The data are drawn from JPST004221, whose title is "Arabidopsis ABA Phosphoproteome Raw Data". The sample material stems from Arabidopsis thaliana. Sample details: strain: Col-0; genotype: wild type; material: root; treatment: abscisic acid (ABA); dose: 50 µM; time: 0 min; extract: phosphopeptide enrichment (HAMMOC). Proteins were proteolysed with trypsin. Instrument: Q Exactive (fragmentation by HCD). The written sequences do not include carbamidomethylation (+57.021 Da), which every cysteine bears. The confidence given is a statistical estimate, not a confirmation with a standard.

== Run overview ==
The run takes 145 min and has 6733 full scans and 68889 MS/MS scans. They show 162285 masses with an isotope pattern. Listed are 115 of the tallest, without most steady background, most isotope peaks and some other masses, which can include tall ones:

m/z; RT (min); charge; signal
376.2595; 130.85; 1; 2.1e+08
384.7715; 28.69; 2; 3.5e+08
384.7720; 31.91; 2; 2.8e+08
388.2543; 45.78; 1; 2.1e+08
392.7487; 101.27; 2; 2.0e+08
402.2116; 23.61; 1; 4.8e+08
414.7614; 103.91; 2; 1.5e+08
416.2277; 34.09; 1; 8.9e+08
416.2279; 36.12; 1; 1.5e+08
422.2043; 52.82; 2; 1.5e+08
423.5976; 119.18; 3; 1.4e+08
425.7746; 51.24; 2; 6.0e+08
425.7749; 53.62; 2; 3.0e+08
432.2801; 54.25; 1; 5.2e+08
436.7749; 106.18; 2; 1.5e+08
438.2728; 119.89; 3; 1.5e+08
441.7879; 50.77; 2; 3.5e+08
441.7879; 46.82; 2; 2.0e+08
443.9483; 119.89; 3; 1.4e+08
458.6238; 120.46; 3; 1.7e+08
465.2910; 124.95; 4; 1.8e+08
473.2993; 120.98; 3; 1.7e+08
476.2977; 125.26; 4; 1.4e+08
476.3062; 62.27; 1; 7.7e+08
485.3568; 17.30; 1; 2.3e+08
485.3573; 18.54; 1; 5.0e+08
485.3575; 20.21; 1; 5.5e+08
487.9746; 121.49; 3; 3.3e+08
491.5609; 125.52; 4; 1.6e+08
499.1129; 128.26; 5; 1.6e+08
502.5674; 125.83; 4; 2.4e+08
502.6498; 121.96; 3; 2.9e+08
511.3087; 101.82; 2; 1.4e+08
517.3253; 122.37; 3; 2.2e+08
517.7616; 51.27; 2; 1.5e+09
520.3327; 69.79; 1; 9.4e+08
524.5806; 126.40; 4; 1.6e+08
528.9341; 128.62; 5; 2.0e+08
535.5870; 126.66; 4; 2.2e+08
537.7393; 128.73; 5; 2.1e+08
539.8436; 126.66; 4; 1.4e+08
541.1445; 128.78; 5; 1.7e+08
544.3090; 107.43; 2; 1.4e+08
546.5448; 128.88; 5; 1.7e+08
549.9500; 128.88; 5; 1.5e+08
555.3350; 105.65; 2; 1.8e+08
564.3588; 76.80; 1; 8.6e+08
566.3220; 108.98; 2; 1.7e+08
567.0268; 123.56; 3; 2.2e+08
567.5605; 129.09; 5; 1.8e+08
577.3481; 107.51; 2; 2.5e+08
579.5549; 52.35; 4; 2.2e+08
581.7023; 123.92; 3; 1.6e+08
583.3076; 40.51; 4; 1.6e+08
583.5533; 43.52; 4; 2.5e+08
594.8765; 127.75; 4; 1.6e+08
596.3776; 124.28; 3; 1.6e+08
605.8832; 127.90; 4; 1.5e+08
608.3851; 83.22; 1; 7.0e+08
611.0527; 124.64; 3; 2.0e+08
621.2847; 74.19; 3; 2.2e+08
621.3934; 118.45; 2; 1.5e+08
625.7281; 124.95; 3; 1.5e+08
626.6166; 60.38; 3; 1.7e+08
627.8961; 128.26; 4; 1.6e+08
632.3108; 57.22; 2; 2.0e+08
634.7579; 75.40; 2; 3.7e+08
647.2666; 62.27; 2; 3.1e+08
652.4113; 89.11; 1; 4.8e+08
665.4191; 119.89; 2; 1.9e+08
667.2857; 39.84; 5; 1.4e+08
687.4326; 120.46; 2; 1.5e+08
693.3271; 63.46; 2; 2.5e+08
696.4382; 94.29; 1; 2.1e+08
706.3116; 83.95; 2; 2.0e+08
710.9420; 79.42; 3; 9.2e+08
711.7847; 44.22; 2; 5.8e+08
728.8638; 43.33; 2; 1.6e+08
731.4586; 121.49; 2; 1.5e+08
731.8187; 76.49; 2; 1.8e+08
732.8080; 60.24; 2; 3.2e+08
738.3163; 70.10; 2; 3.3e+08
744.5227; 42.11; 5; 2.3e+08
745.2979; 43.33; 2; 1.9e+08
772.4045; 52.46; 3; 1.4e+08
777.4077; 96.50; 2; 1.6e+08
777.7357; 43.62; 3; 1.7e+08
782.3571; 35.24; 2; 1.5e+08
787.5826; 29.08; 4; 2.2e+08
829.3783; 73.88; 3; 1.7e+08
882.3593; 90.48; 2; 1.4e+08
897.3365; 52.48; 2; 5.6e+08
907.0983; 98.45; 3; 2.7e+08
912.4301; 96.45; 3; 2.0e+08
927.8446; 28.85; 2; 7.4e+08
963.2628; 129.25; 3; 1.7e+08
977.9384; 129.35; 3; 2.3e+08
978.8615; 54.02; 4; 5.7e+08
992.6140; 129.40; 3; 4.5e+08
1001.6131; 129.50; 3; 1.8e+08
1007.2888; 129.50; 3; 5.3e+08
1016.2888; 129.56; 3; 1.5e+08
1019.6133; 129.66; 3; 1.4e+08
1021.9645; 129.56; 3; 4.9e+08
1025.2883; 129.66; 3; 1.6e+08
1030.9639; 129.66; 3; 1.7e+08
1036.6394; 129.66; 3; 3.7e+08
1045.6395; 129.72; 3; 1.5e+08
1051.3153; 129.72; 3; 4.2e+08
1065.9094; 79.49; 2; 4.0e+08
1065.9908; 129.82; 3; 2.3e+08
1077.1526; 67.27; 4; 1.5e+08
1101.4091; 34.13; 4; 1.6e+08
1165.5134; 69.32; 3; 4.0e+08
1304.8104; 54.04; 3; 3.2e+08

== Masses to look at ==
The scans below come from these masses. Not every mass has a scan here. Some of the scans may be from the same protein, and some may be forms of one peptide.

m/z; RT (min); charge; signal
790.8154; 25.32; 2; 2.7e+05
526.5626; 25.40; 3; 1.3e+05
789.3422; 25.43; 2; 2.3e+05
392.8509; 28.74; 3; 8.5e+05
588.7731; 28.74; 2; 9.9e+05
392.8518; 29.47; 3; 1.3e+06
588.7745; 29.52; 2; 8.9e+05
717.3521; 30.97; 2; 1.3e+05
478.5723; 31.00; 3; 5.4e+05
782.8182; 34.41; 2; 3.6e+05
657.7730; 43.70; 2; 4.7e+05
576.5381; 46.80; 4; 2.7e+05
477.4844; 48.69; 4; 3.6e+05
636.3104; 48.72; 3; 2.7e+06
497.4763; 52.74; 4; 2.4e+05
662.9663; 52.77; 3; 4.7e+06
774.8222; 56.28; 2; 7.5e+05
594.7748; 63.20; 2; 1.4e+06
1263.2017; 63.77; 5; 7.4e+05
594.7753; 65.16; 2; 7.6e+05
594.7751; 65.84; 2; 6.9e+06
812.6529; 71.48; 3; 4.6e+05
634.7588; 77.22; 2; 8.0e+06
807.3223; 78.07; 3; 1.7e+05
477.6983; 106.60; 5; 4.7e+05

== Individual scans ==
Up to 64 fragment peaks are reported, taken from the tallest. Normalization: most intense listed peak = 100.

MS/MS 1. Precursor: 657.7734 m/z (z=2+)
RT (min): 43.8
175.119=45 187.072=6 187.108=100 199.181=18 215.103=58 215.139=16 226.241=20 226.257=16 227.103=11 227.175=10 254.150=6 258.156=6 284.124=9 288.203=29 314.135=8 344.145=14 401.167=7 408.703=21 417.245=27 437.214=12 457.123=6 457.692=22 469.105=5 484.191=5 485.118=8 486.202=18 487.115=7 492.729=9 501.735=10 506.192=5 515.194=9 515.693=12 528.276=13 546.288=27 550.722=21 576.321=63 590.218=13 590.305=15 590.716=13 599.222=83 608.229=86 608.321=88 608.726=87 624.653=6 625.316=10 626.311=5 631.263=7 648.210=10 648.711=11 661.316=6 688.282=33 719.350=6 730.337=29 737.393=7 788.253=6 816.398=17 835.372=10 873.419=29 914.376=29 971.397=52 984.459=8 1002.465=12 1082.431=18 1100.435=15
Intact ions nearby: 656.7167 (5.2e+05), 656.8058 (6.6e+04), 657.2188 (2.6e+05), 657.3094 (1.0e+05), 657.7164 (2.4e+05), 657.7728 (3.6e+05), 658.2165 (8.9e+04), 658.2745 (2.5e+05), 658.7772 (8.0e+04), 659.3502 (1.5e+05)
Assigned peaks:
ion	m/z
y1	175.119
y3	484.191
y4	631.263
y5	688.282
y7	914.376
y7^2+	457.692
y8	971.397
y8^2+	486.202
y9	1100.435
y9^2+	550.722
b2	215.103
b3	344.145
b4	401.167
y2-H3PO4	258.156
y5-H3PO4	590.305
y6-H3PO4	719.350
y7-H3PO4	816.398
y7-H3PO4^2+	408.703
y8-H3PO4	873.419
y8-H3PO4^2+	437.214
y9-H3PO4	1002.465
y9-H2O	1082.431
y9-H3PO4^2+	501.735
a2	187.108
internal EG	187.072
internal PE	227.103
internal EGP	284.124
Peptide: DVEGPEGFQT[+79.9663]R (confidence 99%)
Source protein: Aquaporin PIP2-2 (PIP2-2, P43287)

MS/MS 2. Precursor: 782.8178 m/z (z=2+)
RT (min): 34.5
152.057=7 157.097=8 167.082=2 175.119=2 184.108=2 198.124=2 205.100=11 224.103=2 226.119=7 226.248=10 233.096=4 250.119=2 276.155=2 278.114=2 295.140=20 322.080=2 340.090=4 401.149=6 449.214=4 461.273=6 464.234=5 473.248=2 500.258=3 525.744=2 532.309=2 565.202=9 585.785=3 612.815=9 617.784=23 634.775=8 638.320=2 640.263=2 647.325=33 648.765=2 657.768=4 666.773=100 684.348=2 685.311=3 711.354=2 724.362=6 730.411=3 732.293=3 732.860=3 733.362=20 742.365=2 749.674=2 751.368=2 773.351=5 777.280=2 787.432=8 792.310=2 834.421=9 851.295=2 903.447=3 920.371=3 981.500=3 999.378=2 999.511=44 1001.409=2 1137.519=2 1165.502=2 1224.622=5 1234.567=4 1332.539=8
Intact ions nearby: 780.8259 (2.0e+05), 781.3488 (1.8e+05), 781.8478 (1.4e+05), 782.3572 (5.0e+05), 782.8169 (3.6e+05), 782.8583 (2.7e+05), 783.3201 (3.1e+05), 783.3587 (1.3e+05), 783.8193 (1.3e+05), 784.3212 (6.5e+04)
Assigned peaks:
ion	m/z
y2	276.155
y4	464.234
y8	834.421
y12	1332.539
y12^2+	666.773
y13^2+	732.293
b2	233.096
y9-H3PO4	903.447
y10-H3PO4^2+	525.744
y11-H3PO4	1137.519
y12-H3PO4	1234.567
y12-H3PO4^2+	617.784
y12-CH4SO^2+	634.775
y12-H2O^2+	657.768
b8-CH4SO	851.295
a2	205.100
Peptide: TMPSM[+15.9949]S[+79.9663]PSSVSTEK (confidence 99%)
Source protein: CASP-like protein 4A3 (At2g36330, Q84WP5)

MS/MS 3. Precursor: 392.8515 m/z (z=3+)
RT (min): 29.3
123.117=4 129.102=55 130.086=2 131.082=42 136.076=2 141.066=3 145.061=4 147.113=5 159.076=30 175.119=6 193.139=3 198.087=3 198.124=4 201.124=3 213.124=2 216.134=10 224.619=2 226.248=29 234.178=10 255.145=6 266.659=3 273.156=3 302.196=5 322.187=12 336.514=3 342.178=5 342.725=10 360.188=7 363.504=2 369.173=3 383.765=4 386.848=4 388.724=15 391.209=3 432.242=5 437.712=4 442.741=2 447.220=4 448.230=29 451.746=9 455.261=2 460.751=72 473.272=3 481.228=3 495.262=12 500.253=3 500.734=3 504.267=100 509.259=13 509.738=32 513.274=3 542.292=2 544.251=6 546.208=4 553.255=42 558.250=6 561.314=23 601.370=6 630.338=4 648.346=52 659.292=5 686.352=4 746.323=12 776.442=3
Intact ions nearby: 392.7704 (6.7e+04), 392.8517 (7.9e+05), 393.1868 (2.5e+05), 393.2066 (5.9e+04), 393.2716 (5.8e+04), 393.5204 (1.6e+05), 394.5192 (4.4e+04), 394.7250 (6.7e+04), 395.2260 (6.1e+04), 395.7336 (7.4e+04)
Assigned peaks:
ion	m/z
y1	175.119
y2	322.187
y4	546.208
y5	659.292
y6	746.323
y7^2+	437.712
y8^2+	481.228
y9^2+	509.738
y10^2+	553.255
y10^3+	369.173
b2	159.076
y3-H3PO4	391.209
y4-H3PO4	448.230
y4-H3PO4^2+	224.619
y5-H3PO4	561.314
y6-H3PO4	648.346
y7-H3PO4	776.442
y7-H3PO4^2+	388.724
y8-H3PO4^2+	432.242
y9-H3PO4^2+	460.751
y9-H2O^2+	500.734
y10-H3PO4^2+	504.267
y10-H2O^2+	544.251
b2-H2O	141.066
b3-H2O	198.087
a2	131.082
p-H2O^3+	386.848
internal SG	145.061
internal SK-H2O	198.124
internal SL	201.124
internal SK	216.134
internal GSK-H2O	255.145
internal GSK	273.156
internal SGSK	360.188
Peptide: ASGSKSLGS[+79.9663]FR (confidence 99%)
Source protein: Aquaporin PIP2-2 (PIP2-2, P43287) (or a close relative)

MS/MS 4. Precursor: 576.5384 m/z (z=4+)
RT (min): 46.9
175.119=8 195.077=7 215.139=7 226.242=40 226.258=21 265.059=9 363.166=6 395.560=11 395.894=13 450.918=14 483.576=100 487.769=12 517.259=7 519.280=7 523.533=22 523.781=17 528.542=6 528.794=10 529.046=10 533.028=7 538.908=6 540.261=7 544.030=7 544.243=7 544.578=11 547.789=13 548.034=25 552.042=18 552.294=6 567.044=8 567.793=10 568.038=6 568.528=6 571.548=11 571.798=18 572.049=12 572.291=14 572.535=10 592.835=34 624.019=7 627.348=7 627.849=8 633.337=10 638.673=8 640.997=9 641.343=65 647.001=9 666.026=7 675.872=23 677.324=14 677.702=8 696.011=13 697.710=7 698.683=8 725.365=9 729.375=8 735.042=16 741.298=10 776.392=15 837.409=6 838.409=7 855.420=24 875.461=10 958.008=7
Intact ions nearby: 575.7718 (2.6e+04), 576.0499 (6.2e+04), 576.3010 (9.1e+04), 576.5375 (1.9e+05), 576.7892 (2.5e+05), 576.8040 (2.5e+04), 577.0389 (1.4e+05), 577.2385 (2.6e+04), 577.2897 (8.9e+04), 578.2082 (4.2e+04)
Assigned peaks:
ion	m/z
y1	175.119
y4	540.261
y5	677.324
y6	776.392
y7	875.461
y8^2+	487.769
y10^2+	592.835
y10^3+	395.560
y12^3+	483.576
y13^3+	517.259
b8	855.420
y11-H3PO4^2+	627.348
y12-H3PO4^2+	675.872
b2-NH3	195.077
b8-H2O	837.409
p-H3PO4^4+	552.042
y10^3+ isotope	395.894
p-H3PO4^4+ isotope	552.294
y11-H3PO4^2+ isotope	627.849
b8-H2O isotope	838.409
Peptide: NPGKVEETPS[+79.9663]PIVVVHNHNR (confidence 99%)
Source protein: CASP-like protein 4A3 (At2g36330, Q84WP5)

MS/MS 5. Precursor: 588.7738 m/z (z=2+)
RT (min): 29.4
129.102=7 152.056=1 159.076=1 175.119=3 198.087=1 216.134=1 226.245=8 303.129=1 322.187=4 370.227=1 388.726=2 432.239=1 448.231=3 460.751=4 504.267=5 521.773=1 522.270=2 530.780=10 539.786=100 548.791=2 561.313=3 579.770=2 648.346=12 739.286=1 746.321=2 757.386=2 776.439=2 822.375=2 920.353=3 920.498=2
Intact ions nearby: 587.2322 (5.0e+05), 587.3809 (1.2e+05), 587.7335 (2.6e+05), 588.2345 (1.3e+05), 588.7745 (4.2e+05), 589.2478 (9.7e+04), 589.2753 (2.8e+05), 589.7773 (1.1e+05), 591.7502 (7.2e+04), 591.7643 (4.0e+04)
Same neutral mass as scan 3, in a different charge state and at about the same time. Recurring here: scan 3's b2, y1, y2 and y6.
Assigned peaks:
ion	m/z
y1	175.119
y2	322.187
y6	746.321
b2	159.076
b4	303.129
y4-H3PO4	448.231
y5-H3PO4	561.313
y6-H3PO4	648.346
y7-H3PO4	776.439
y7-H3PO4^2+	388.726
y8-H3PO4^2+	432.239
y9-H3PO4	920.498
y9-H3PO4^2+	460.751
y10-H3PO4^2+	504.267
b3-H2O	198.087
b9-H3PO4	757.386
p-H3PO4^2+	539.786
p-H2O^2+	579.770
internal SK	216.134
Peptide: ASGSKSLGS[+79.9663]FR (confidence 90%); ASGSKS[+79.9663]LGSFR (confidence 5%)
These differ only in where the modification sits.
Source protein: Aquaporin PIP2-2 (PIP2-2, P43287) (or a close relative)

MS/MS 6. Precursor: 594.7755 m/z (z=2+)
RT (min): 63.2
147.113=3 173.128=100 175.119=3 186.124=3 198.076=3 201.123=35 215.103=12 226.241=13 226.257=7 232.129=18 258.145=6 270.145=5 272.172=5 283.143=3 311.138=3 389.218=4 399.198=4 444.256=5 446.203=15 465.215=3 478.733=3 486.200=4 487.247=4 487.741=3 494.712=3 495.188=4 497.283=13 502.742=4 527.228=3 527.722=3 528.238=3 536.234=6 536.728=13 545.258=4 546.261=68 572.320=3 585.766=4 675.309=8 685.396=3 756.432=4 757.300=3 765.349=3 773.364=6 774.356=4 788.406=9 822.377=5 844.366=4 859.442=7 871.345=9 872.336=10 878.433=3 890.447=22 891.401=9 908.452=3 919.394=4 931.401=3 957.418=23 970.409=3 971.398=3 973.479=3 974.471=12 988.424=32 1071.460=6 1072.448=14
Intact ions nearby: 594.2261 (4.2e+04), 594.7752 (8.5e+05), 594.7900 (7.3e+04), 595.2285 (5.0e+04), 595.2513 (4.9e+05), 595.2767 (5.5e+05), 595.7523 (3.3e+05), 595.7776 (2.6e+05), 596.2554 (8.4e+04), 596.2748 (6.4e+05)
Assigned peaks:
ion	m/z
y2	232.129
y7	844.366
y8	931.401
y9	988.424
y9^2+	494.712
b2	201.123
b3	258.145
b9	957.418
b10	1071.460
b10^2+	536.234
y2-NH3	215.103
y9-H3PO4	890.447
y9-H2O	970.409
y9-NH3	971.398
y9-NH3^2+	486.200
b8-H3PO4	788.406
b9-H3PO4	859.442
b10-H3PO4	973.479
b10-H3PO4^2+	487.247
b10-H2O^2+	527.228
b10-NH3^2+	527.722
a2	173.128
p-H2O^2+	585.766
Peptide: SLGSFRS[+79.9663]AANV (confidence 98%)
Source protein: Aquaporin PIP2-2 (PIP2-2, P43287) (or a close relative)

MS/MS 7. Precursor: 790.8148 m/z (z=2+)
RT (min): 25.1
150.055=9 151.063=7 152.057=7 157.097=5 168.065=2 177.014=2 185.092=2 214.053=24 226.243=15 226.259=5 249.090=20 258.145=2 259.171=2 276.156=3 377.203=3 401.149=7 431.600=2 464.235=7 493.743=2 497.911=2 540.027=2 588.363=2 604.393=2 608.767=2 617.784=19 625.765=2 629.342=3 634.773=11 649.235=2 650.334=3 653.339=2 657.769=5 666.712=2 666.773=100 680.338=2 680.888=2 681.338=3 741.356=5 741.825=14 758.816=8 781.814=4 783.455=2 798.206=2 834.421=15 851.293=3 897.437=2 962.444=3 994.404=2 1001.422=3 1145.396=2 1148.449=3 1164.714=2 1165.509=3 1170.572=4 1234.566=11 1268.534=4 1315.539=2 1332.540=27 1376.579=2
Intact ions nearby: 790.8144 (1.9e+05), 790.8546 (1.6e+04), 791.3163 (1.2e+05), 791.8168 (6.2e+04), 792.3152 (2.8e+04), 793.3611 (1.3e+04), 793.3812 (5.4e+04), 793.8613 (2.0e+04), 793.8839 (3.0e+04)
Against scan 2, the neutral mass is about 15.99 Da heavier. The peaks in common include that scan's y2, y4, y8, y12 and y12^2+. Moved by the same mass: scan 2's b2 to 249.090.
Assigned peaks:
ion	m/z
y2	276.156
y3	377.203
y4	464.235
y6	650.334
y8	834.421
y9	1001.422
y10	1148.449
y12	1332.540
y12^2+	666.773
b2	249.090
y2-H2O	258.145
y12-H3PO4	1234.566
y12-CH4SO	1268.534
y12-H3PO4^2+	617.784
y12-CH4SO^2+	634.773
y12-H2O^2+	657.769
b2-CH4SO	185.092
b6-H3PO4	649.235
p-H3PO4^2+	741.825
p-CH4SO^2+	758.816
p-H2O^2+	781.814
Peptide: TM[+15.9949]PSM[+15.9949]S[+79.9663]PSSVSTEK (confidence 99%)
Source protein: CASP-like protein 4A3 (At2g36330, Q84WP5)

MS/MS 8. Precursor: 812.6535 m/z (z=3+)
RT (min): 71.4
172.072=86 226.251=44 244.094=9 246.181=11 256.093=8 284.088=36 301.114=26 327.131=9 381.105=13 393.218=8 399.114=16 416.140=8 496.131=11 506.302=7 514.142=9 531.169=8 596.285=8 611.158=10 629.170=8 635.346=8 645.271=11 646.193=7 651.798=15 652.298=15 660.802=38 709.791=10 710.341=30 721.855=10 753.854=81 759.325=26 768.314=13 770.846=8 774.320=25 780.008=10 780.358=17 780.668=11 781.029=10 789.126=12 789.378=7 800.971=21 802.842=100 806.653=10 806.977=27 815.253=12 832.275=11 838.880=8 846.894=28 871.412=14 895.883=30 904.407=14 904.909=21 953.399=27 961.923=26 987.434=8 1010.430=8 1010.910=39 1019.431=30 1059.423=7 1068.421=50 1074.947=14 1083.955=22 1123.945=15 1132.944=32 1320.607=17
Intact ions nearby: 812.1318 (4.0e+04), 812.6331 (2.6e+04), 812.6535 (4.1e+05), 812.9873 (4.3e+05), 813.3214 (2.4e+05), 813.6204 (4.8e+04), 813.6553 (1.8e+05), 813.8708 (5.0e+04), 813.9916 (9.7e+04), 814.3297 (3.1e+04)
Assigned peaks:
ion	m/z
y2	246.181
y3	393.218
y4	506.302
y5	635.346
y10^2+	645.271
y11^2+	709.791
y12^2+	759.325
y13^2+	802.842
y14^2+	895.883
y15^2+	953.399
y16^2+	1010.910
y17^2+	1068.421
y18^2+	1132.944
b2	172.072
b3	301.114
b4	416.140
b5	531.169
b6	646.193
b7	832.275
y10-H3PO4^2+	596.285
y11-H3PO4	1320.607
y11-H3PO4^2+	660.802
y12-H3PO4^2+	710.341
y13-H3PO4^2+	753.854
y13-CH4SO^2+	770.846
y14-H3PO4^2+	846.894
y15-H3PO4^2+	904.407
y16-H3PO4^2+	961.923
y17-H3PO4^2+	1019.431
y17-H2O^2+	1059.423
y18-H3PO4^2+	1083.955
y18-H2O^2+	1123.945
b3-NH3	284.088
b4-NH3	399.114
b5-NH3	514.142
b6-NH3	629.170
b7-NH3	815.253
p-H2O^3+	806.653
p-NH3^3+	806.977
internal NE	244.094
y15-H3PO4^2+ isotope	904.909
Peptide: GNEDDDWSVES[+79.9663]DEDKELM[+15.9949]VK (confidence 99%)
Source protein: SMAD/FHA domain-containing protein (Q9LIC1)

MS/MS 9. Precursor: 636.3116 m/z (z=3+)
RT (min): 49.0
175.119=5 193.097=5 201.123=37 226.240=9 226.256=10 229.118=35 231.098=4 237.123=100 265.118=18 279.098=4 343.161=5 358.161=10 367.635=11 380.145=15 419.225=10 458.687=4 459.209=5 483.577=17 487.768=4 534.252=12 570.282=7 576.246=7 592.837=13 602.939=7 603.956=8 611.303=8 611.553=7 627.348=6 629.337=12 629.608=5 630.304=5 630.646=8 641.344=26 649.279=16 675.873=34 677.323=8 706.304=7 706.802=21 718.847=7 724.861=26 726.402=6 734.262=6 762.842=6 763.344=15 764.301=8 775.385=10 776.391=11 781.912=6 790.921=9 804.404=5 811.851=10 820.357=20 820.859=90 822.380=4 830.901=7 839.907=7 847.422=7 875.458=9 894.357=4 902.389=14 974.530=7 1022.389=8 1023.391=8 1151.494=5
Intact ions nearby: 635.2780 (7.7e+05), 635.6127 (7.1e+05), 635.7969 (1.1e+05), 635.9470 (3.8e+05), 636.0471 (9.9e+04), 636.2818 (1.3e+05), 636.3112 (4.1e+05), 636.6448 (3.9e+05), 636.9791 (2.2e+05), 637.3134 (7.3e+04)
Compared with scan 4, this peptide measures about 396.21 Da lighter. Shared peaks include scan 4's y1, y5, y6, y7, y8^2+ and y10^2+. Moved by the same mass: scan 4's b8 to 459.209 (b4 here).
Assigned peaks:
ion	m/z
y1	175.119
y5	677.323
y6	776.391
y7	875.458
y8	974.530
y8^2+	487.768
y10^2+	592.837
y12^2+	724.861
y13^2+	775.385
y14^2+	839.907
b2	229.118
b3	358.161
b4	459.209
y11-H3PO4^2+	627.348
y12-H3PO4^2+	675.873
y13-H3PO4^2+	726.402
y14-H3PO4^2+	790.921
y14-H2O^2+	830.901
a2	201.123
p-H2O^3+	630.304
Peptide: VEETPS[+79.9663]PIVVVHNHNR (confidence 99%)
Source protein: CASP-like protein 4A3 (At2g36330, Q84WP5)

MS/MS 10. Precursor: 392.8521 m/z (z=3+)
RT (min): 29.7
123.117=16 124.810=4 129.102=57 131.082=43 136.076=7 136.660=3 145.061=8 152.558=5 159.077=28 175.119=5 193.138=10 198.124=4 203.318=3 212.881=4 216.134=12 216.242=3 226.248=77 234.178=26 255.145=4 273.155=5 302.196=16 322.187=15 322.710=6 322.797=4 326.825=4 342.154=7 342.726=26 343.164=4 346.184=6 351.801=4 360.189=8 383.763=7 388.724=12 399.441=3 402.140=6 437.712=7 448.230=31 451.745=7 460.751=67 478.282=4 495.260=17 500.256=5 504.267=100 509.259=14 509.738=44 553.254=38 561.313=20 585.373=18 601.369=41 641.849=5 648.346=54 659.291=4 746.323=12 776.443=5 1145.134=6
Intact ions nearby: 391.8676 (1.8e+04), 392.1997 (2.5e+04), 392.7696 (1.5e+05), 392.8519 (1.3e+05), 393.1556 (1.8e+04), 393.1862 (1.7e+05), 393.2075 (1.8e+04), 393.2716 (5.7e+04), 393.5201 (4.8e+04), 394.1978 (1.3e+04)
Same neutral mass as scan 5, in a different charge state and at about the same time. Shared peaks include that scan's b2, y1, y2 and y6.
Assigned peaks:
ion	m/z
y1	175.119
y2	322.187
y5	659.291
y6	746.323
y7^2+	437.712
y9^2+	509.738
y10^2+	553.254
b2	159.077
y4-H3PO4	448.230
y5-H3PO4	561.313
y6-H3PO4	648.346
y7-H3PO4	776.443
y7-H3PO4^2+	388.724
y9-H3PO4^2+	460.751
y10-H3PO4^2+	504.267
a2	131.082
p-H3PO4^3+	360.189
internal SG	145.061
internal SK-H2O	198.124
internal SK	216.134
internal GSK-H2O	255.145
internal GSK	273.155
Peptide: ASGSKSLGS[+79.9663]FR (confidence 98%)
Source protein: Aquaporin PIP2-2 (PIP2-2, P43287) (or a close relative)

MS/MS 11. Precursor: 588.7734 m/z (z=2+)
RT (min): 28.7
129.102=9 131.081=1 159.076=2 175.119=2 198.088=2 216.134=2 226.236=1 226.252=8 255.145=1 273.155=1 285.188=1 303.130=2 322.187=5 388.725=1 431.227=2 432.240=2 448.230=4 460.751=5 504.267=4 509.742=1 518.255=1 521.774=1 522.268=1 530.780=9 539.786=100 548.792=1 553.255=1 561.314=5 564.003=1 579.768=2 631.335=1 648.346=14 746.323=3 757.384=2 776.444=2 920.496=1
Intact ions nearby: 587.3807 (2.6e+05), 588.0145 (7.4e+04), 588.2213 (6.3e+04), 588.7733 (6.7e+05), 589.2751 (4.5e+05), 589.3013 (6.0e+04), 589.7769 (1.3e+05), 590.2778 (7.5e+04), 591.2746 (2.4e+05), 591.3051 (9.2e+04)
The same neutral mass as scan 3, at another charge. Shared peaks include scan 3's b2, y1, y2, y6, y9^2+ and y10^2+.
Assigned peaks:
ion	m/z
y1	175.119
y2	322.187
y6	746.323
y9^2+	509.742
y10^2+	553.255
b2	159.076
b4	303.130
b5	431.227
b6	518.255
b7	631.335
y4-H3PO4	448.230
y5-H3PO4	561.314
y6-H3PO4	648.346
y7-H3PO4	776.444
y7-H3PO4^2+	388.725
y8-H3PO4^2+	432.240
y9-H3PO4	920.496
y9-H3PO4^2+	460.751
y10-H3PO4^2+	504.267
b3-H2O	198.088
b9-H3PO4	757.384
a2	131.081
p-H3PO4^2+	539.786
p-H2O^2+	579.768
internal SK	216.134
internal GSK-H2O	255.145
internal GSK	273.155
Peptide: ASGSKSLGS[+79.9663]FR (confidence 99%)
Source protein: Aquaporin PIP2-2 (PIP2-2, P43287) (or a close relative)

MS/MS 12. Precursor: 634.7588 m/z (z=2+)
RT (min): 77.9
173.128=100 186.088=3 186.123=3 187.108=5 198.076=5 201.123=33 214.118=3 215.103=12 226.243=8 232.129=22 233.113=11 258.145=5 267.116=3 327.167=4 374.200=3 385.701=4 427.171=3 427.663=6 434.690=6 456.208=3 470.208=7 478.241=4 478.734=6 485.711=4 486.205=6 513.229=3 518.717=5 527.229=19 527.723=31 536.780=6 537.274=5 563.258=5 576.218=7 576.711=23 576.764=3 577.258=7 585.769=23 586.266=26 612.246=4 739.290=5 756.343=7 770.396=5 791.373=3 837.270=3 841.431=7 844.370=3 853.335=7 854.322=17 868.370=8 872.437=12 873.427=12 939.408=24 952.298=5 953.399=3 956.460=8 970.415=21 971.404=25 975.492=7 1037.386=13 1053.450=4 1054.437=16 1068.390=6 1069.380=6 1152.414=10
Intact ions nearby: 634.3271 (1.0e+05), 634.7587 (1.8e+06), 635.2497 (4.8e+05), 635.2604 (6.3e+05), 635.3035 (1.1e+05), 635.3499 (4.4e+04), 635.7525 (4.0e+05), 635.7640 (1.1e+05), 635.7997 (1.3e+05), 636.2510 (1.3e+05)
Relative to scan 6, the neutral mass is about 79.97 Da heavier. The peaks in common include scan 6's b2, b3, y2 and y7. Shifted by that mass, divided by the ion's charge: that scan's b9 to 1037.386, b10^2+ to 576.218, y9 to 1068.390.
Assigned peaks:
ion	m/z
y2	232.129
y4	374.200
y7	844.370
y9	1068.390
b2	201.123
b3	258.145
b9	1037.386
b10^2+	576.218
y2-H2O	214.118
y2-NH3	215.103
y9-H3PO4	970.415
y9-H3PO4^2+	485.711
b4-H3PO4	327.167
b8-H3PO4	868.370
b8-H3PO4^2+	434.690
b9-H3PO4	939.408
b9-H3PO4^2+	470.208
b10-H3PO4	1053.450
b10-H3PO4^2+	527.229
a2	173.128
p-H3PO4^2+	585.769
internal AN	186.088
p-H3PO4^2+ isotope	586.266
Peptide: SLGS[+79.9663]FRS[+79.9663]AANV (confidence 99%)
Source protein: Aquaporin PIP2-2 (PIP2-2, P43287) (or a close relative)

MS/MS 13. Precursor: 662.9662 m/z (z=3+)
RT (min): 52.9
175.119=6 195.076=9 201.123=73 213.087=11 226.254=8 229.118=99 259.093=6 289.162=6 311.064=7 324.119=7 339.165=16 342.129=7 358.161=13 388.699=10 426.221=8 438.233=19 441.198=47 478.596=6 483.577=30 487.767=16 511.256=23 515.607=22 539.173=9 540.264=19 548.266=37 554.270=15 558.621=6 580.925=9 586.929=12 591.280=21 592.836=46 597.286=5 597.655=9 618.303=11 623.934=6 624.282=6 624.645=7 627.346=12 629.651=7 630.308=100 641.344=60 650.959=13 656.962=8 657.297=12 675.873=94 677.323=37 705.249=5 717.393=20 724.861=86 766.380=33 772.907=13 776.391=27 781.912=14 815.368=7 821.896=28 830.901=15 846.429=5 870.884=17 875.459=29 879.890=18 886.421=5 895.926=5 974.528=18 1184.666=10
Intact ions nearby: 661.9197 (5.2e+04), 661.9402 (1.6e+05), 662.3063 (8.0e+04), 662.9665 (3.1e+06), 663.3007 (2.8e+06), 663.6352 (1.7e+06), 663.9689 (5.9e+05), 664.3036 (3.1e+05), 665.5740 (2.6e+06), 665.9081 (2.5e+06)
Relative to scan 9, the neutral mass is about 79.96 Da heavier. The peaks in common include that scan's y1, y5, y6, y7, y8, y8^2+, y10^2+ and y12^2+. Moved by the same mass, divided by the ion's charge: scan 9's b4 to 539.173, y13^2+ to 815.368, y14^2+ to 879.890.
Assigned peaks:
ion	m/z
y1	175.119
y2	289.162
y3	426.221
y4	540.264
y5	677.323
y5^2+	339.165
y6	776.391
y6^2+	388.699
y7	875.459
y7^2+	438.233
y8	974.528
y8^2+	487.767
y10	1184.666
y10^2+	592.836
y12^2+	724.861
y13^2+	815.368
y14^2+	879.890
y14^3+	586.929
b2	229.118
b3	358.161
b4	539.173
y11-H3PO4^2+	627.346
y12-H3PO4^2+	675.873
y13-H3PO4^2+	766.380
y14-H3PO4^2+	830.901
y14-H2O^2+	870.884
b4-H3PO4	441.198
b6-H3PO4	705.249
a2	201.123
p-H3PO4^3+	630.308
p-H2O^3+	656.962
p-NH3^3+	657.297
internal EE	259.093
internal ET[+79.9663]	311.064
Peptide: VEET[+79.9663]PS[+79.9663]PIVVVHNHNR (confidence 99%)
Source protein: CASP-like protein 4A3 (At2g36330, Q84WP5)

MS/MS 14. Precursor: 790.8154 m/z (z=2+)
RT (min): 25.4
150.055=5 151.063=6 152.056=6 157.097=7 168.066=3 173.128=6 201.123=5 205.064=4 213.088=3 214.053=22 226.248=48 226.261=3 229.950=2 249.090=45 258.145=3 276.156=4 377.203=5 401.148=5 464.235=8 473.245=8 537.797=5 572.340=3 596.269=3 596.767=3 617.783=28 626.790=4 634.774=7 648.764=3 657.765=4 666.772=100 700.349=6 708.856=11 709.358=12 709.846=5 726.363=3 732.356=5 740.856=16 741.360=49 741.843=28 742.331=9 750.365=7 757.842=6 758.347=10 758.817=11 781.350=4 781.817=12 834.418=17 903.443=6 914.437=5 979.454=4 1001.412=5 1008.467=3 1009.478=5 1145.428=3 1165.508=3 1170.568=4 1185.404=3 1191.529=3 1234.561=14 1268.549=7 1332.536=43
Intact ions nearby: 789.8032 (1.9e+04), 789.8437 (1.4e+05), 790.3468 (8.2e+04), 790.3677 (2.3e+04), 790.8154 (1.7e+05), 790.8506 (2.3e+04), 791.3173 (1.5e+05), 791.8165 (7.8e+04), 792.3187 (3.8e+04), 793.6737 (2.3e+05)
Same precursor as scan 7 and at about the same time. Recurring here: that scan's b2, y2, y3, y4, y8, y9, y12 and y12^2+.
Assigned peaks:
ion	m/z
y2	276.156
y3	377.203
y4	464.235
y8	834.418
y9	1001.412
y12	1332.536
y12^2+	666.772
b2	249.090
y2-H2O	258.145
y9-H3PO4	903.443
y12-H3PO4	1234.561
y12-H3PO4^2+	617.783
y12-CH4SO^2+	634.774
y12-H2O^2+	657.765
p-CH4SO^2+	758.817
Peptide: TM[+15.9949]PSM[+15.9949]S[+79.9663]PSSVSTEK (confidence 90%)
Source protein: CASP-like protein 4A3 (At2g36330, Q84WP5)

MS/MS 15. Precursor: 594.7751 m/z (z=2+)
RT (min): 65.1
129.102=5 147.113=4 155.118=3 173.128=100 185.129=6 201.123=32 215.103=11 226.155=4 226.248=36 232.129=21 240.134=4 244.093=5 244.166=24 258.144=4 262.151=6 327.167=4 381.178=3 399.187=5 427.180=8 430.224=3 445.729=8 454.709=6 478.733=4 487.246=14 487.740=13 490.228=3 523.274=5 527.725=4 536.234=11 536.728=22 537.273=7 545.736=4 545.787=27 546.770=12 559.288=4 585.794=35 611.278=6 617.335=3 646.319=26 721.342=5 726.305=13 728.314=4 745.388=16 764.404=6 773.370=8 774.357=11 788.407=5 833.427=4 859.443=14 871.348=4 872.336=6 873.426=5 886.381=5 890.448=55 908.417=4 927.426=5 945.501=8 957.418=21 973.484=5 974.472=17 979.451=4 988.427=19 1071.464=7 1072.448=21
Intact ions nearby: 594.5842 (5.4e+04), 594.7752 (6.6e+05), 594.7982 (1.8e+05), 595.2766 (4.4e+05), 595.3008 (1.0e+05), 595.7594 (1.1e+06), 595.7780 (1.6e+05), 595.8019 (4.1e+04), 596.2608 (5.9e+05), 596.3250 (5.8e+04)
Same precursor as scan 6, but 2 min later. A modification may sit on another residue here, which would move the fragments between the two sites. The peaks in common include that scan's b2, b3, b9, b10, b10^2+, y2 and y9.
Assigned peaks:
ion	m/z
y2	232.129
y6	617.335
y7	764.404
y9	988.427
b2	201.123
b3	258.144
b6	728.314
b8	886.381
b9	957.418
b10	1071.464
b10^2+	536.234
y2-NH3	215.103
y8-H3PO4	833.427
y9-H3PO4	890.448
y9-H3PO4^2+	445.729
b3-H2O	240.134
b4-H3PO4	327.167
b8-H3PO4	788.407
b9-H3PO4	859.443
b9-H3PO4^2+	430.224
b10-H3PO4	973.484
b10-H3PO4^2+	487.246
b10-NH3^2+	527.725
a2	173.128
p-H3PO4^2+	545.787
Peptide: SLGS[+79.9663]FRSAANV (confidence 99%)
Source protein: Aquaporin PIP2-2 (PIP2-2, P43287) (or a close relative)
Likely co-fragmented peptide: QDSLVSWEPK, 2+, precursor 594.80. Ions: y1 147.113, b2 244.093, y2 244.166, y4 559.288, y5 646.319, y6 745.388, y8 945.501

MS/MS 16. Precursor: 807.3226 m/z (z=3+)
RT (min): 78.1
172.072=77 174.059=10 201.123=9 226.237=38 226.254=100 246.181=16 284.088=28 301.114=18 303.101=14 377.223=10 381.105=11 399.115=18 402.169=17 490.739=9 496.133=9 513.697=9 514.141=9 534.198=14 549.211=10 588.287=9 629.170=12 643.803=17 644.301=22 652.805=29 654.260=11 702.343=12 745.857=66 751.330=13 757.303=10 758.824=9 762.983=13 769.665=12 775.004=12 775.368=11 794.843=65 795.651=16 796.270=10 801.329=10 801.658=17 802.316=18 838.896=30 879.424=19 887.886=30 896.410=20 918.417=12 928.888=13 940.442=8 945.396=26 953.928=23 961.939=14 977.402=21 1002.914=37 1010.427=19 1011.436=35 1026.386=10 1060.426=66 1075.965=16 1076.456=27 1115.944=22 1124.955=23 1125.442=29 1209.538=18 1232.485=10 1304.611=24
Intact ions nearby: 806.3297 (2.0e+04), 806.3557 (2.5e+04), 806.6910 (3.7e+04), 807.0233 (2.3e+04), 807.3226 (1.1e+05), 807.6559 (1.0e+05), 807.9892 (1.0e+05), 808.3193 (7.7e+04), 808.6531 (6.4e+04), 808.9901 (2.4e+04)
Compared with scan 8, this peptide measures about 15.99 Da lighter. Recurring here: that scan's b2, b3 and y2. Moved by the same mass, divided by the ion's charge: scan 8's y3 to 377.223, y12^2+ to 751.330, y13^2+ to 794.843, y14^2+ to 887.886, y15^2+ to 945.396.
Assigned peaks:
ion	m/z
y2	246.181
y3	377.223
y12^2+	751.330
y13^2+	794.843
y14^2+	887.886
y15^2+	945.396
y16^2+	1002.914
y17^2+	1060.426
y18^2+	1124.955
b2	172.072
b3	301.114
y10-H3PO4^2+	588.287
y11-H3PO4	1304.611
y11-H3PO4^2+	652.805
y12-H3PO4^2+	702.343
y13-H3PO4^2+	745.857
y14-H3PO4^2+	838.896
y15-H3PO4^2+	896.410
y16-H3PO4^2+	953.928
y17-H3PO4^2+	1011.436
y18-H3PO4^2+	1075.965
y18-H2O^2+	1115.944
b3-NH3	284.088
b4-NH3	399.115
b5-NH3	514.141
b6-NH3	629.170
Peptide: GNEDDDWSVES[+79.9663]DEDKELMVK (confidence 99%)
Source protein: SMAD/FHA domain-containing protein (Q9LIC1)

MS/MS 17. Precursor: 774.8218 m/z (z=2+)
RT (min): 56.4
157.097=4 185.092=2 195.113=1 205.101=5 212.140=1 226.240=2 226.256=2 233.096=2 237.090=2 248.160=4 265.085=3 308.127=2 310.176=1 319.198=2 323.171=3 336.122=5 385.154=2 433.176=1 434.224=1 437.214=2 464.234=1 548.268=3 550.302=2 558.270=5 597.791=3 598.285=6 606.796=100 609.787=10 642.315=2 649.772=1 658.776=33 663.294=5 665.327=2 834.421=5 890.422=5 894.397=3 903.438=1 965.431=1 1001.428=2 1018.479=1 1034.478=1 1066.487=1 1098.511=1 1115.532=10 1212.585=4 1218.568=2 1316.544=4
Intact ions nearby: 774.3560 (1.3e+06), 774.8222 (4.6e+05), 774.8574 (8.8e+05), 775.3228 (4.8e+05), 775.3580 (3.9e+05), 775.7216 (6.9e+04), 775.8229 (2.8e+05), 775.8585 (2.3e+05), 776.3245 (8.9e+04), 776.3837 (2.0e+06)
Against scan 2, the neutral mass is about 15.99 Da lighter. Shared peaks include that scan's b2, y4 and y8. Shifted by that mass, divided by the ion's charge: scan 2's y12 to 1316.544, y12^2+ to 658.776.
Assigned peaks:
ion	m/z
y4	464.234
y8	834.421
y9	1001.428
y12	1316.544
y12^2+	658.776
b2	233.096
y9-H3PO4	903.438
y10-H3PO4	1034.478
y12-H3PO4	1218.568
y12-H3PO4^2+	609.787
y12-H2O^2+	649.772
a2	205.101
Peptide: TMPSMS[+79.9663]PSSVSTEK (confidence 90%)
Source protein: CASP-like protein 4A3 (At2g36330, Q84WP5)

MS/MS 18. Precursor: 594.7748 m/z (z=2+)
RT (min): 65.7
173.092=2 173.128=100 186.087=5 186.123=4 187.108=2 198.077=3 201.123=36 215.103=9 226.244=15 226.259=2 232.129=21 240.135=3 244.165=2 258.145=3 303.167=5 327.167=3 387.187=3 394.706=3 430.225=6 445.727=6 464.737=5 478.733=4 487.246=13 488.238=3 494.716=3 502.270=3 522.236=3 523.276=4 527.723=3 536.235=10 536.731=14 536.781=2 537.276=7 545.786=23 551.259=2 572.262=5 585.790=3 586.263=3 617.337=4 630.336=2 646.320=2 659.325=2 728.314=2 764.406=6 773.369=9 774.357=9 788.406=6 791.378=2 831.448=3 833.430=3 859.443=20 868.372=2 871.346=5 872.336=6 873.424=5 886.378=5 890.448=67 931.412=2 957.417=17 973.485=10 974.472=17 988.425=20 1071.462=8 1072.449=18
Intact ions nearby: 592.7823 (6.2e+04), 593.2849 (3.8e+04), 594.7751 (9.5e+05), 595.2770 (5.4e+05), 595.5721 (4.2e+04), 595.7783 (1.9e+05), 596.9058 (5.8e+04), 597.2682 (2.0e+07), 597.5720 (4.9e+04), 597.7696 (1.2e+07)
Same precursor as scan 15. Recurring here: that scan's b8, b9, b10, b10^2+, y2, y6, y7 and y9.
Assigned peaks:
ion	m/z
y2	232.129
y3	303.167
y6	617.337
y7	764.406
y8	931.412
y9	988.425
y9^2+	494.716
y10^2+	551.259
b2	201.123
b3	258.145
b6	728.314
b8	886.378
b9	957.417
b10	1071.462
b10^2+	536.235
y2-NH3	215.103
y8-H3PO4	833.430
y9-H3PO4	890.448
y9-H3PO4^2+	445.727
y10-H3PO4^2+	502.270
b3-H2O	240.135
b4-H3PO4	327.167
b6-H3PO4	630.336
b8-H3PO4	788.406
b8-H2O	868.372
b8-H3PO4^2+	394.706
b9-H3PO4	859.443
b9-H3PO4^2+	430.225
b10-H3PO4	973.485
b10-H3PO4^2+	487.246
b10-NH3^2+	527.723
a2	173.128
p-H3PO4^2+	545.786
p-NH3^2+	586.263
internal AN	186.087
Peptide: SLGS[+79.9663]FRSAANV (confidence 99%)
Source protein: Aquaporin PIP2-2 (PIP2-2, P43287) (or a close relative)

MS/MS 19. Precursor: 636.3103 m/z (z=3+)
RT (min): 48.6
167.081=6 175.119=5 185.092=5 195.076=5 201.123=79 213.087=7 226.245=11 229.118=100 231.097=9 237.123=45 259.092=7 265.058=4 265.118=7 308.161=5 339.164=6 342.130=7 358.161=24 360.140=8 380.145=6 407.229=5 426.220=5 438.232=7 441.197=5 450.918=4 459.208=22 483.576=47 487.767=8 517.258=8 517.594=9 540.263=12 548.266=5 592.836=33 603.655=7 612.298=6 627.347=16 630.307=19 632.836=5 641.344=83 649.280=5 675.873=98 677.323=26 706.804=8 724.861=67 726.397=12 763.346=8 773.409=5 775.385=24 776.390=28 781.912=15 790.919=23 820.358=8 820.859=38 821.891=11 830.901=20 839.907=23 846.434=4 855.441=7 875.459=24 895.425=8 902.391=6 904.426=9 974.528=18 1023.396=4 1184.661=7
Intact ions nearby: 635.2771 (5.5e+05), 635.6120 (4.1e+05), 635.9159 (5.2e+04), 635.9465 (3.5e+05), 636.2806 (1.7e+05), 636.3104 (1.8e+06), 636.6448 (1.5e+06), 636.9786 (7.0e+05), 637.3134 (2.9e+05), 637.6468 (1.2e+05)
Same precursor as scan 9 and at about the same time. Shared peaks include that scan's y6, y7, y8, y8^2+, y10^2+, y12^2+, y13^2+ and y14^2+.
Assigned peaks:
ion	m/z
y1	175.119
y3	426.220
y4	540.263
y5	677.323
y5^2+	339.164
y6	776.390
y7	875.459
y7^2+	438.232
y8	974.528
y8^2+	487.767
y10	1184.661
y10^2+	592.836
y12^2+	724.861
y13^2+	775.385
y13^3+	517.258
y14^2+	839.907
y15^2+	904.426
b2	229.118
b3	358.161
b4	459.208
y11-H3PO4^2+	627.347
y12-H3PO4^2+	675.873
y13-H3PO4^2+	726.397
y14-H3PO4^2+	790.919
y14-H2O^2+	830.901
y15-H3PO4^2+	855.441
y15-H2O^2+	895.425
b4-H2O	441.197
a2	201.123
p-H3PO4^3+	603.655
p-H2O^3+	630.307
internal ET-H2O	213.087
internal ET	231.097
internal EE	259.092
internal PS[+79.9663]	265.058
internal EET-H2O	342.130
internal EET	360.140
y13^3+ isotope	517.594
Peptide: VEETPS[+79.9663]PIVVVHNHNR (confidence 99%)
Source protein: CASP-like protein 4A3 (At2g36330, Q84WP5)

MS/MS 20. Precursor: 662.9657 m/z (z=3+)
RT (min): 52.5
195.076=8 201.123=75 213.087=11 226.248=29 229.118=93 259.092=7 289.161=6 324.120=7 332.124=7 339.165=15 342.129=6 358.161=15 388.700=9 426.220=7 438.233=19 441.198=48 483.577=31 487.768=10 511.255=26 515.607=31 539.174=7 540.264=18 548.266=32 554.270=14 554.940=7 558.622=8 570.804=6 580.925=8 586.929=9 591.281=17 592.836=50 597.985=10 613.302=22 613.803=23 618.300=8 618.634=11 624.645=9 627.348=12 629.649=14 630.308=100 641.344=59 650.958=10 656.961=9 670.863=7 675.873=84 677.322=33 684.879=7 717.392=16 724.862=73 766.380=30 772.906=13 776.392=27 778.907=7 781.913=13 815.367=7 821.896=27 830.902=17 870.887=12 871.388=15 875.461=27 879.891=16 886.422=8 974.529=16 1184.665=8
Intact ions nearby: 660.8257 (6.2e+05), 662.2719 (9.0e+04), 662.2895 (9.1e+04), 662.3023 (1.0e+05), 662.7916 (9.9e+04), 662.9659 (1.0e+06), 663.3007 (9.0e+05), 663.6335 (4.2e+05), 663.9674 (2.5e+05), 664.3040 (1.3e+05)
Same precursor as scan 13 and at about the same time. Recurring here: that scan's y8, y8^2+, y10, y10^2+, y12^2+, y13^2+, y14^2+ and y14^3+.
Assigned peaks:
ion	m/z
y2	289.161
y3	426.220
y4	540.264
y5	677.322
y5^2+	339.165
y6	776.392
y6^2+	388.700
y7	875.461
y7^2+	438.233
y8	974.529
y8^2+	487.768
y10	1184.665
y10^2+	592.836
y12^2+	724.862
y13^2+	815.367
y14^2+	879.891
y14^3+	586.929
b2	229.118
b3	358.161
b4	539.174
y11-H3PO4^2+	627.348
y12-H3PO4^2+	675.873
y13-H3PO4^2+	766.380
y14-H3PO4^2+	830.902
y14-H2O^2+	870.887
b4-H3PO4	441.198
a2	201.123
p-H3PO4^3+	630.308
p-H2O^3+	656.961
internal EE	259.092
y14-H2O^2+ isotope	871.388
Peptide: VEET[+79.9663]PS[+79.9663]PIVVVHNHNR (confidence 99%)
Source protein: CASP-like protein 4A3 (At2g36330, Q84WP5)

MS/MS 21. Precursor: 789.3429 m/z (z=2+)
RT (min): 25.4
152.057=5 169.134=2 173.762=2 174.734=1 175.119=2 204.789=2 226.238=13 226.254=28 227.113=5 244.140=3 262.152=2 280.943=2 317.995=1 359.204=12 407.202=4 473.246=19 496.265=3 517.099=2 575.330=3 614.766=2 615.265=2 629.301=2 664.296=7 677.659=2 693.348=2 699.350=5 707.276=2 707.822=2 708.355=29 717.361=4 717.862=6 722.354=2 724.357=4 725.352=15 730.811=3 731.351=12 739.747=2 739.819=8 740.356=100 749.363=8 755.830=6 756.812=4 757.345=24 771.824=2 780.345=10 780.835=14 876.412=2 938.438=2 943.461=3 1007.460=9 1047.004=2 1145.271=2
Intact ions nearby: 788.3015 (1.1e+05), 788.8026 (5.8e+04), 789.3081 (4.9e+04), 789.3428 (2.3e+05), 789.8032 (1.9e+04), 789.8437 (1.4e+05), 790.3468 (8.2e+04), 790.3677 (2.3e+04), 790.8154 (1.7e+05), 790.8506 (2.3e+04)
Assigned peaks:
ion	m/z
y1	175.119
y2	262.152
y4	473.246
b2	244.140
b3	407.202
b8	938.438
y6-H3PO4	629.301
b2-NH3	227.113
b9-H3PO4	1007.460
p-H3PO4^2+	740.356
p-CH4SO^2+	757.345
p-NH3^2+	780.835
Peptide: SRYPVM[+15.9949]TSS[+79.9663]PNSR (confidence 98%)
Source protein: Probable ATP-dependent DNA helicase CHR23 (CHR23, F4K128)

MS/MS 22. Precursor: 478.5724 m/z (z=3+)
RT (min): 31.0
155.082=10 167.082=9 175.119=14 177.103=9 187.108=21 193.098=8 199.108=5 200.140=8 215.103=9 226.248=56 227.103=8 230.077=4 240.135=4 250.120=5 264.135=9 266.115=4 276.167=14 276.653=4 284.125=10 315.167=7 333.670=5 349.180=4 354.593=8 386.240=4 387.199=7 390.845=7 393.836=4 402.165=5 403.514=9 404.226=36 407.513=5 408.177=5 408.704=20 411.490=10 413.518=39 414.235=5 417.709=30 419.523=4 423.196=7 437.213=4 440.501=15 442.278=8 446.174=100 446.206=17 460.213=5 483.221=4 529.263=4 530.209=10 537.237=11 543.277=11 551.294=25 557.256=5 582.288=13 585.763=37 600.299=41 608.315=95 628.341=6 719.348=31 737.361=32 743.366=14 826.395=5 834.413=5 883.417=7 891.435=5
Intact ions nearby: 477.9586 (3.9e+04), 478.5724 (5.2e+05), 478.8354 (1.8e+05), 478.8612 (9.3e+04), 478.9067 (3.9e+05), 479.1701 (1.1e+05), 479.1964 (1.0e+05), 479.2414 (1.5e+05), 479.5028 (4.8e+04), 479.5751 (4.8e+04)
Assigned peaks:
ion	m/z
y1	175.119
y2	276.167
y3	404.226
y4	551.294
y5	608.315
y6	737.361
y7	834.413
y7^2+	417.709
y8	891.435
b2	200.140
b3	315.167
b4	414.235
b5	543.277
b6	600.299
b7^2+	349.180
b8	826.395
b9	883.417
y3-NH3	387.199
y6-H2O	719.348
y7-H2O^2+	408.704
y8-H2O^2+	437.213
b4-NH3^2+	199.108
b6-H2O	582.288
a4	386.240
internal GP	155.082
internal DV-CO	187.108
internal DV	215.103
internal PE	227.103
internal EGP-H2O	266.115
internal EGP	284.125
Peptide: AKDVEGPEGFQTR (confidence 99%)
Source protein: Aquaporin PIP2-2 (PIP2-2, P43287)

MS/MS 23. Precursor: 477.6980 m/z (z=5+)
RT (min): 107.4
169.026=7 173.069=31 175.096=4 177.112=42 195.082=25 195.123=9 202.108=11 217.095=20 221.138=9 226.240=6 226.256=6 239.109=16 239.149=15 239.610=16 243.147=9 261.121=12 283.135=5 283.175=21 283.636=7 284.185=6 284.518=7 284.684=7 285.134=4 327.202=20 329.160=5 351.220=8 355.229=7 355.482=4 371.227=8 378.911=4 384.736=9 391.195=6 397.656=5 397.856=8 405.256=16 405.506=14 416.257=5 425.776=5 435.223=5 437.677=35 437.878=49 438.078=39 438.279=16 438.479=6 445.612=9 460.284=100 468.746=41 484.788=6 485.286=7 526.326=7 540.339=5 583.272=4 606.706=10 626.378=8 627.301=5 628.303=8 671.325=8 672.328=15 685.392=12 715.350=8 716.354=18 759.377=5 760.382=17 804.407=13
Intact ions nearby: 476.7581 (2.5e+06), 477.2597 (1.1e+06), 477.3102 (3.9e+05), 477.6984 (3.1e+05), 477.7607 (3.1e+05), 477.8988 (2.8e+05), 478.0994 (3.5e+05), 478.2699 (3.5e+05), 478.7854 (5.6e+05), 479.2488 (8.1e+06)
Assigned peaks: none made
Peptide: not identified

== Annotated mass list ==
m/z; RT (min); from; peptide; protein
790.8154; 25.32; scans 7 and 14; TM[+15.9949]PSM[+15.9949]S[+79.9663]PSSVSTEK; At2g36330
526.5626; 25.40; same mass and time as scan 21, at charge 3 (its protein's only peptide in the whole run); SRYPVM[+15.9949]TSS[+79.9663]PNSR; CHR23 (rests on one peptide)
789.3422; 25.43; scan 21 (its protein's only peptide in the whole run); SRYPVM[+15.9949]TSS[+79.9663]PNSR; CHR23 (rests on one peptide)
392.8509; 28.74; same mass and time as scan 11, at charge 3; ASGSKSLGS[+79.9663]FR; PIP2-2 (or a close relative)
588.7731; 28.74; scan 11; ASGSKSLGS[+79.9663]FR; PIP2-2 (or a close relative)
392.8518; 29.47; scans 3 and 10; ASGSKSLGS[+79.9663]FR; PIP2-2 (or a close relative)
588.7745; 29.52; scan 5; ASGSKSLGS[+79.9663]FR (site uncertain); PIP2-2 (or a close relative)
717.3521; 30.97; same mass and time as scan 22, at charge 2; AKDVEGPEGFQTR; PIP2-2
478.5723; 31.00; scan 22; AKDVEGPEGFQTR; PIP2-2
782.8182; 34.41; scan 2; TMPSM[+15.9949]S[+79.9663]PSSVSTEK; At2g36330
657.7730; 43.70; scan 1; DVEGPEGFQT[+79.9663]R; PIP2-2
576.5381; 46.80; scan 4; NPGKVEETPS[+79.9663]PIVVVHNHNR; At2g36330
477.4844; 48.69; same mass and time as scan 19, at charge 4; VEETPS[+79.9663]PIVVVHNHNR; At2g36330
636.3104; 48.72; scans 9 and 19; VEETPS[+79.9663]PIVVVHNHNR; At2g36330
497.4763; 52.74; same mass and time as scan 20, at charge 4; VEET[+79.9663]PS[+79.9663]PIVVVHNHNR; At2g36330
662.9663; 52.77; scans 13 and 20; VEET[+79.9663]PS[+79.9663]PIVVVHNHNR; At2g36330
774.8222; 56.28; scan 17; TMPSMS[+79.9663]PSSVSTEK; At2g36330
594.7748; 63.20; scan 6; SLGSFRS[+79.9663]AANV; PIP2-2 (or a close relative)
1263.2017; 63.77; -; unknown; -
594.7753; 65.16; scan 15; SLGS[+79.9663]FRSAANV; PIP2-2 (or a close relative)
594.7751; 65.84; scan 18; SLGS[+79.9663]FRSAANV; PIP2-2 (or a close relative)
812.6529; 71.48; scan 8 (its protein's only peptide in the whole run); GNEDDDWSVES[+79.9663]DEDKELM[+15.9949]VK; SMAD/FHA domain-containing protein (Q9LIC1) (rests on one peptide)
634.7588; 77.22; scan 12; SLGS[+79.9663]FRS[+79.9663]AANV; PIP2-2 (or a close relative)
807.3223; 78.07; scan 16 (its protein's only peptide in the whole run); GNEDDDWSVES[+79.9663]DEDKELMVK; SMAD/FHA domain-containing protein (Q9LIC1) (rests on one peptide)
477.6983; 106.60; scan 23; unknown; -

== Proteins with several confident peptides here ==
- Scans 1, 3, 5, 6, 10, 11, 12, 15, 18 and 22: 4 peptides of Aquaporin PIP2-2 (PIP2-2, P43287). These scans cover residues 2-14 and 270-285 of its 285 residues. 2 of the peptides could also come from a close relative.
- Scans 2, 4, 7, 9, 13, 14, 17, 19 and 20: 3 peptides of CASP-like protein 4A3 (At2g36330, Q84WP5). These scans cover residues 7-20 and 73-92 of its 283 residues.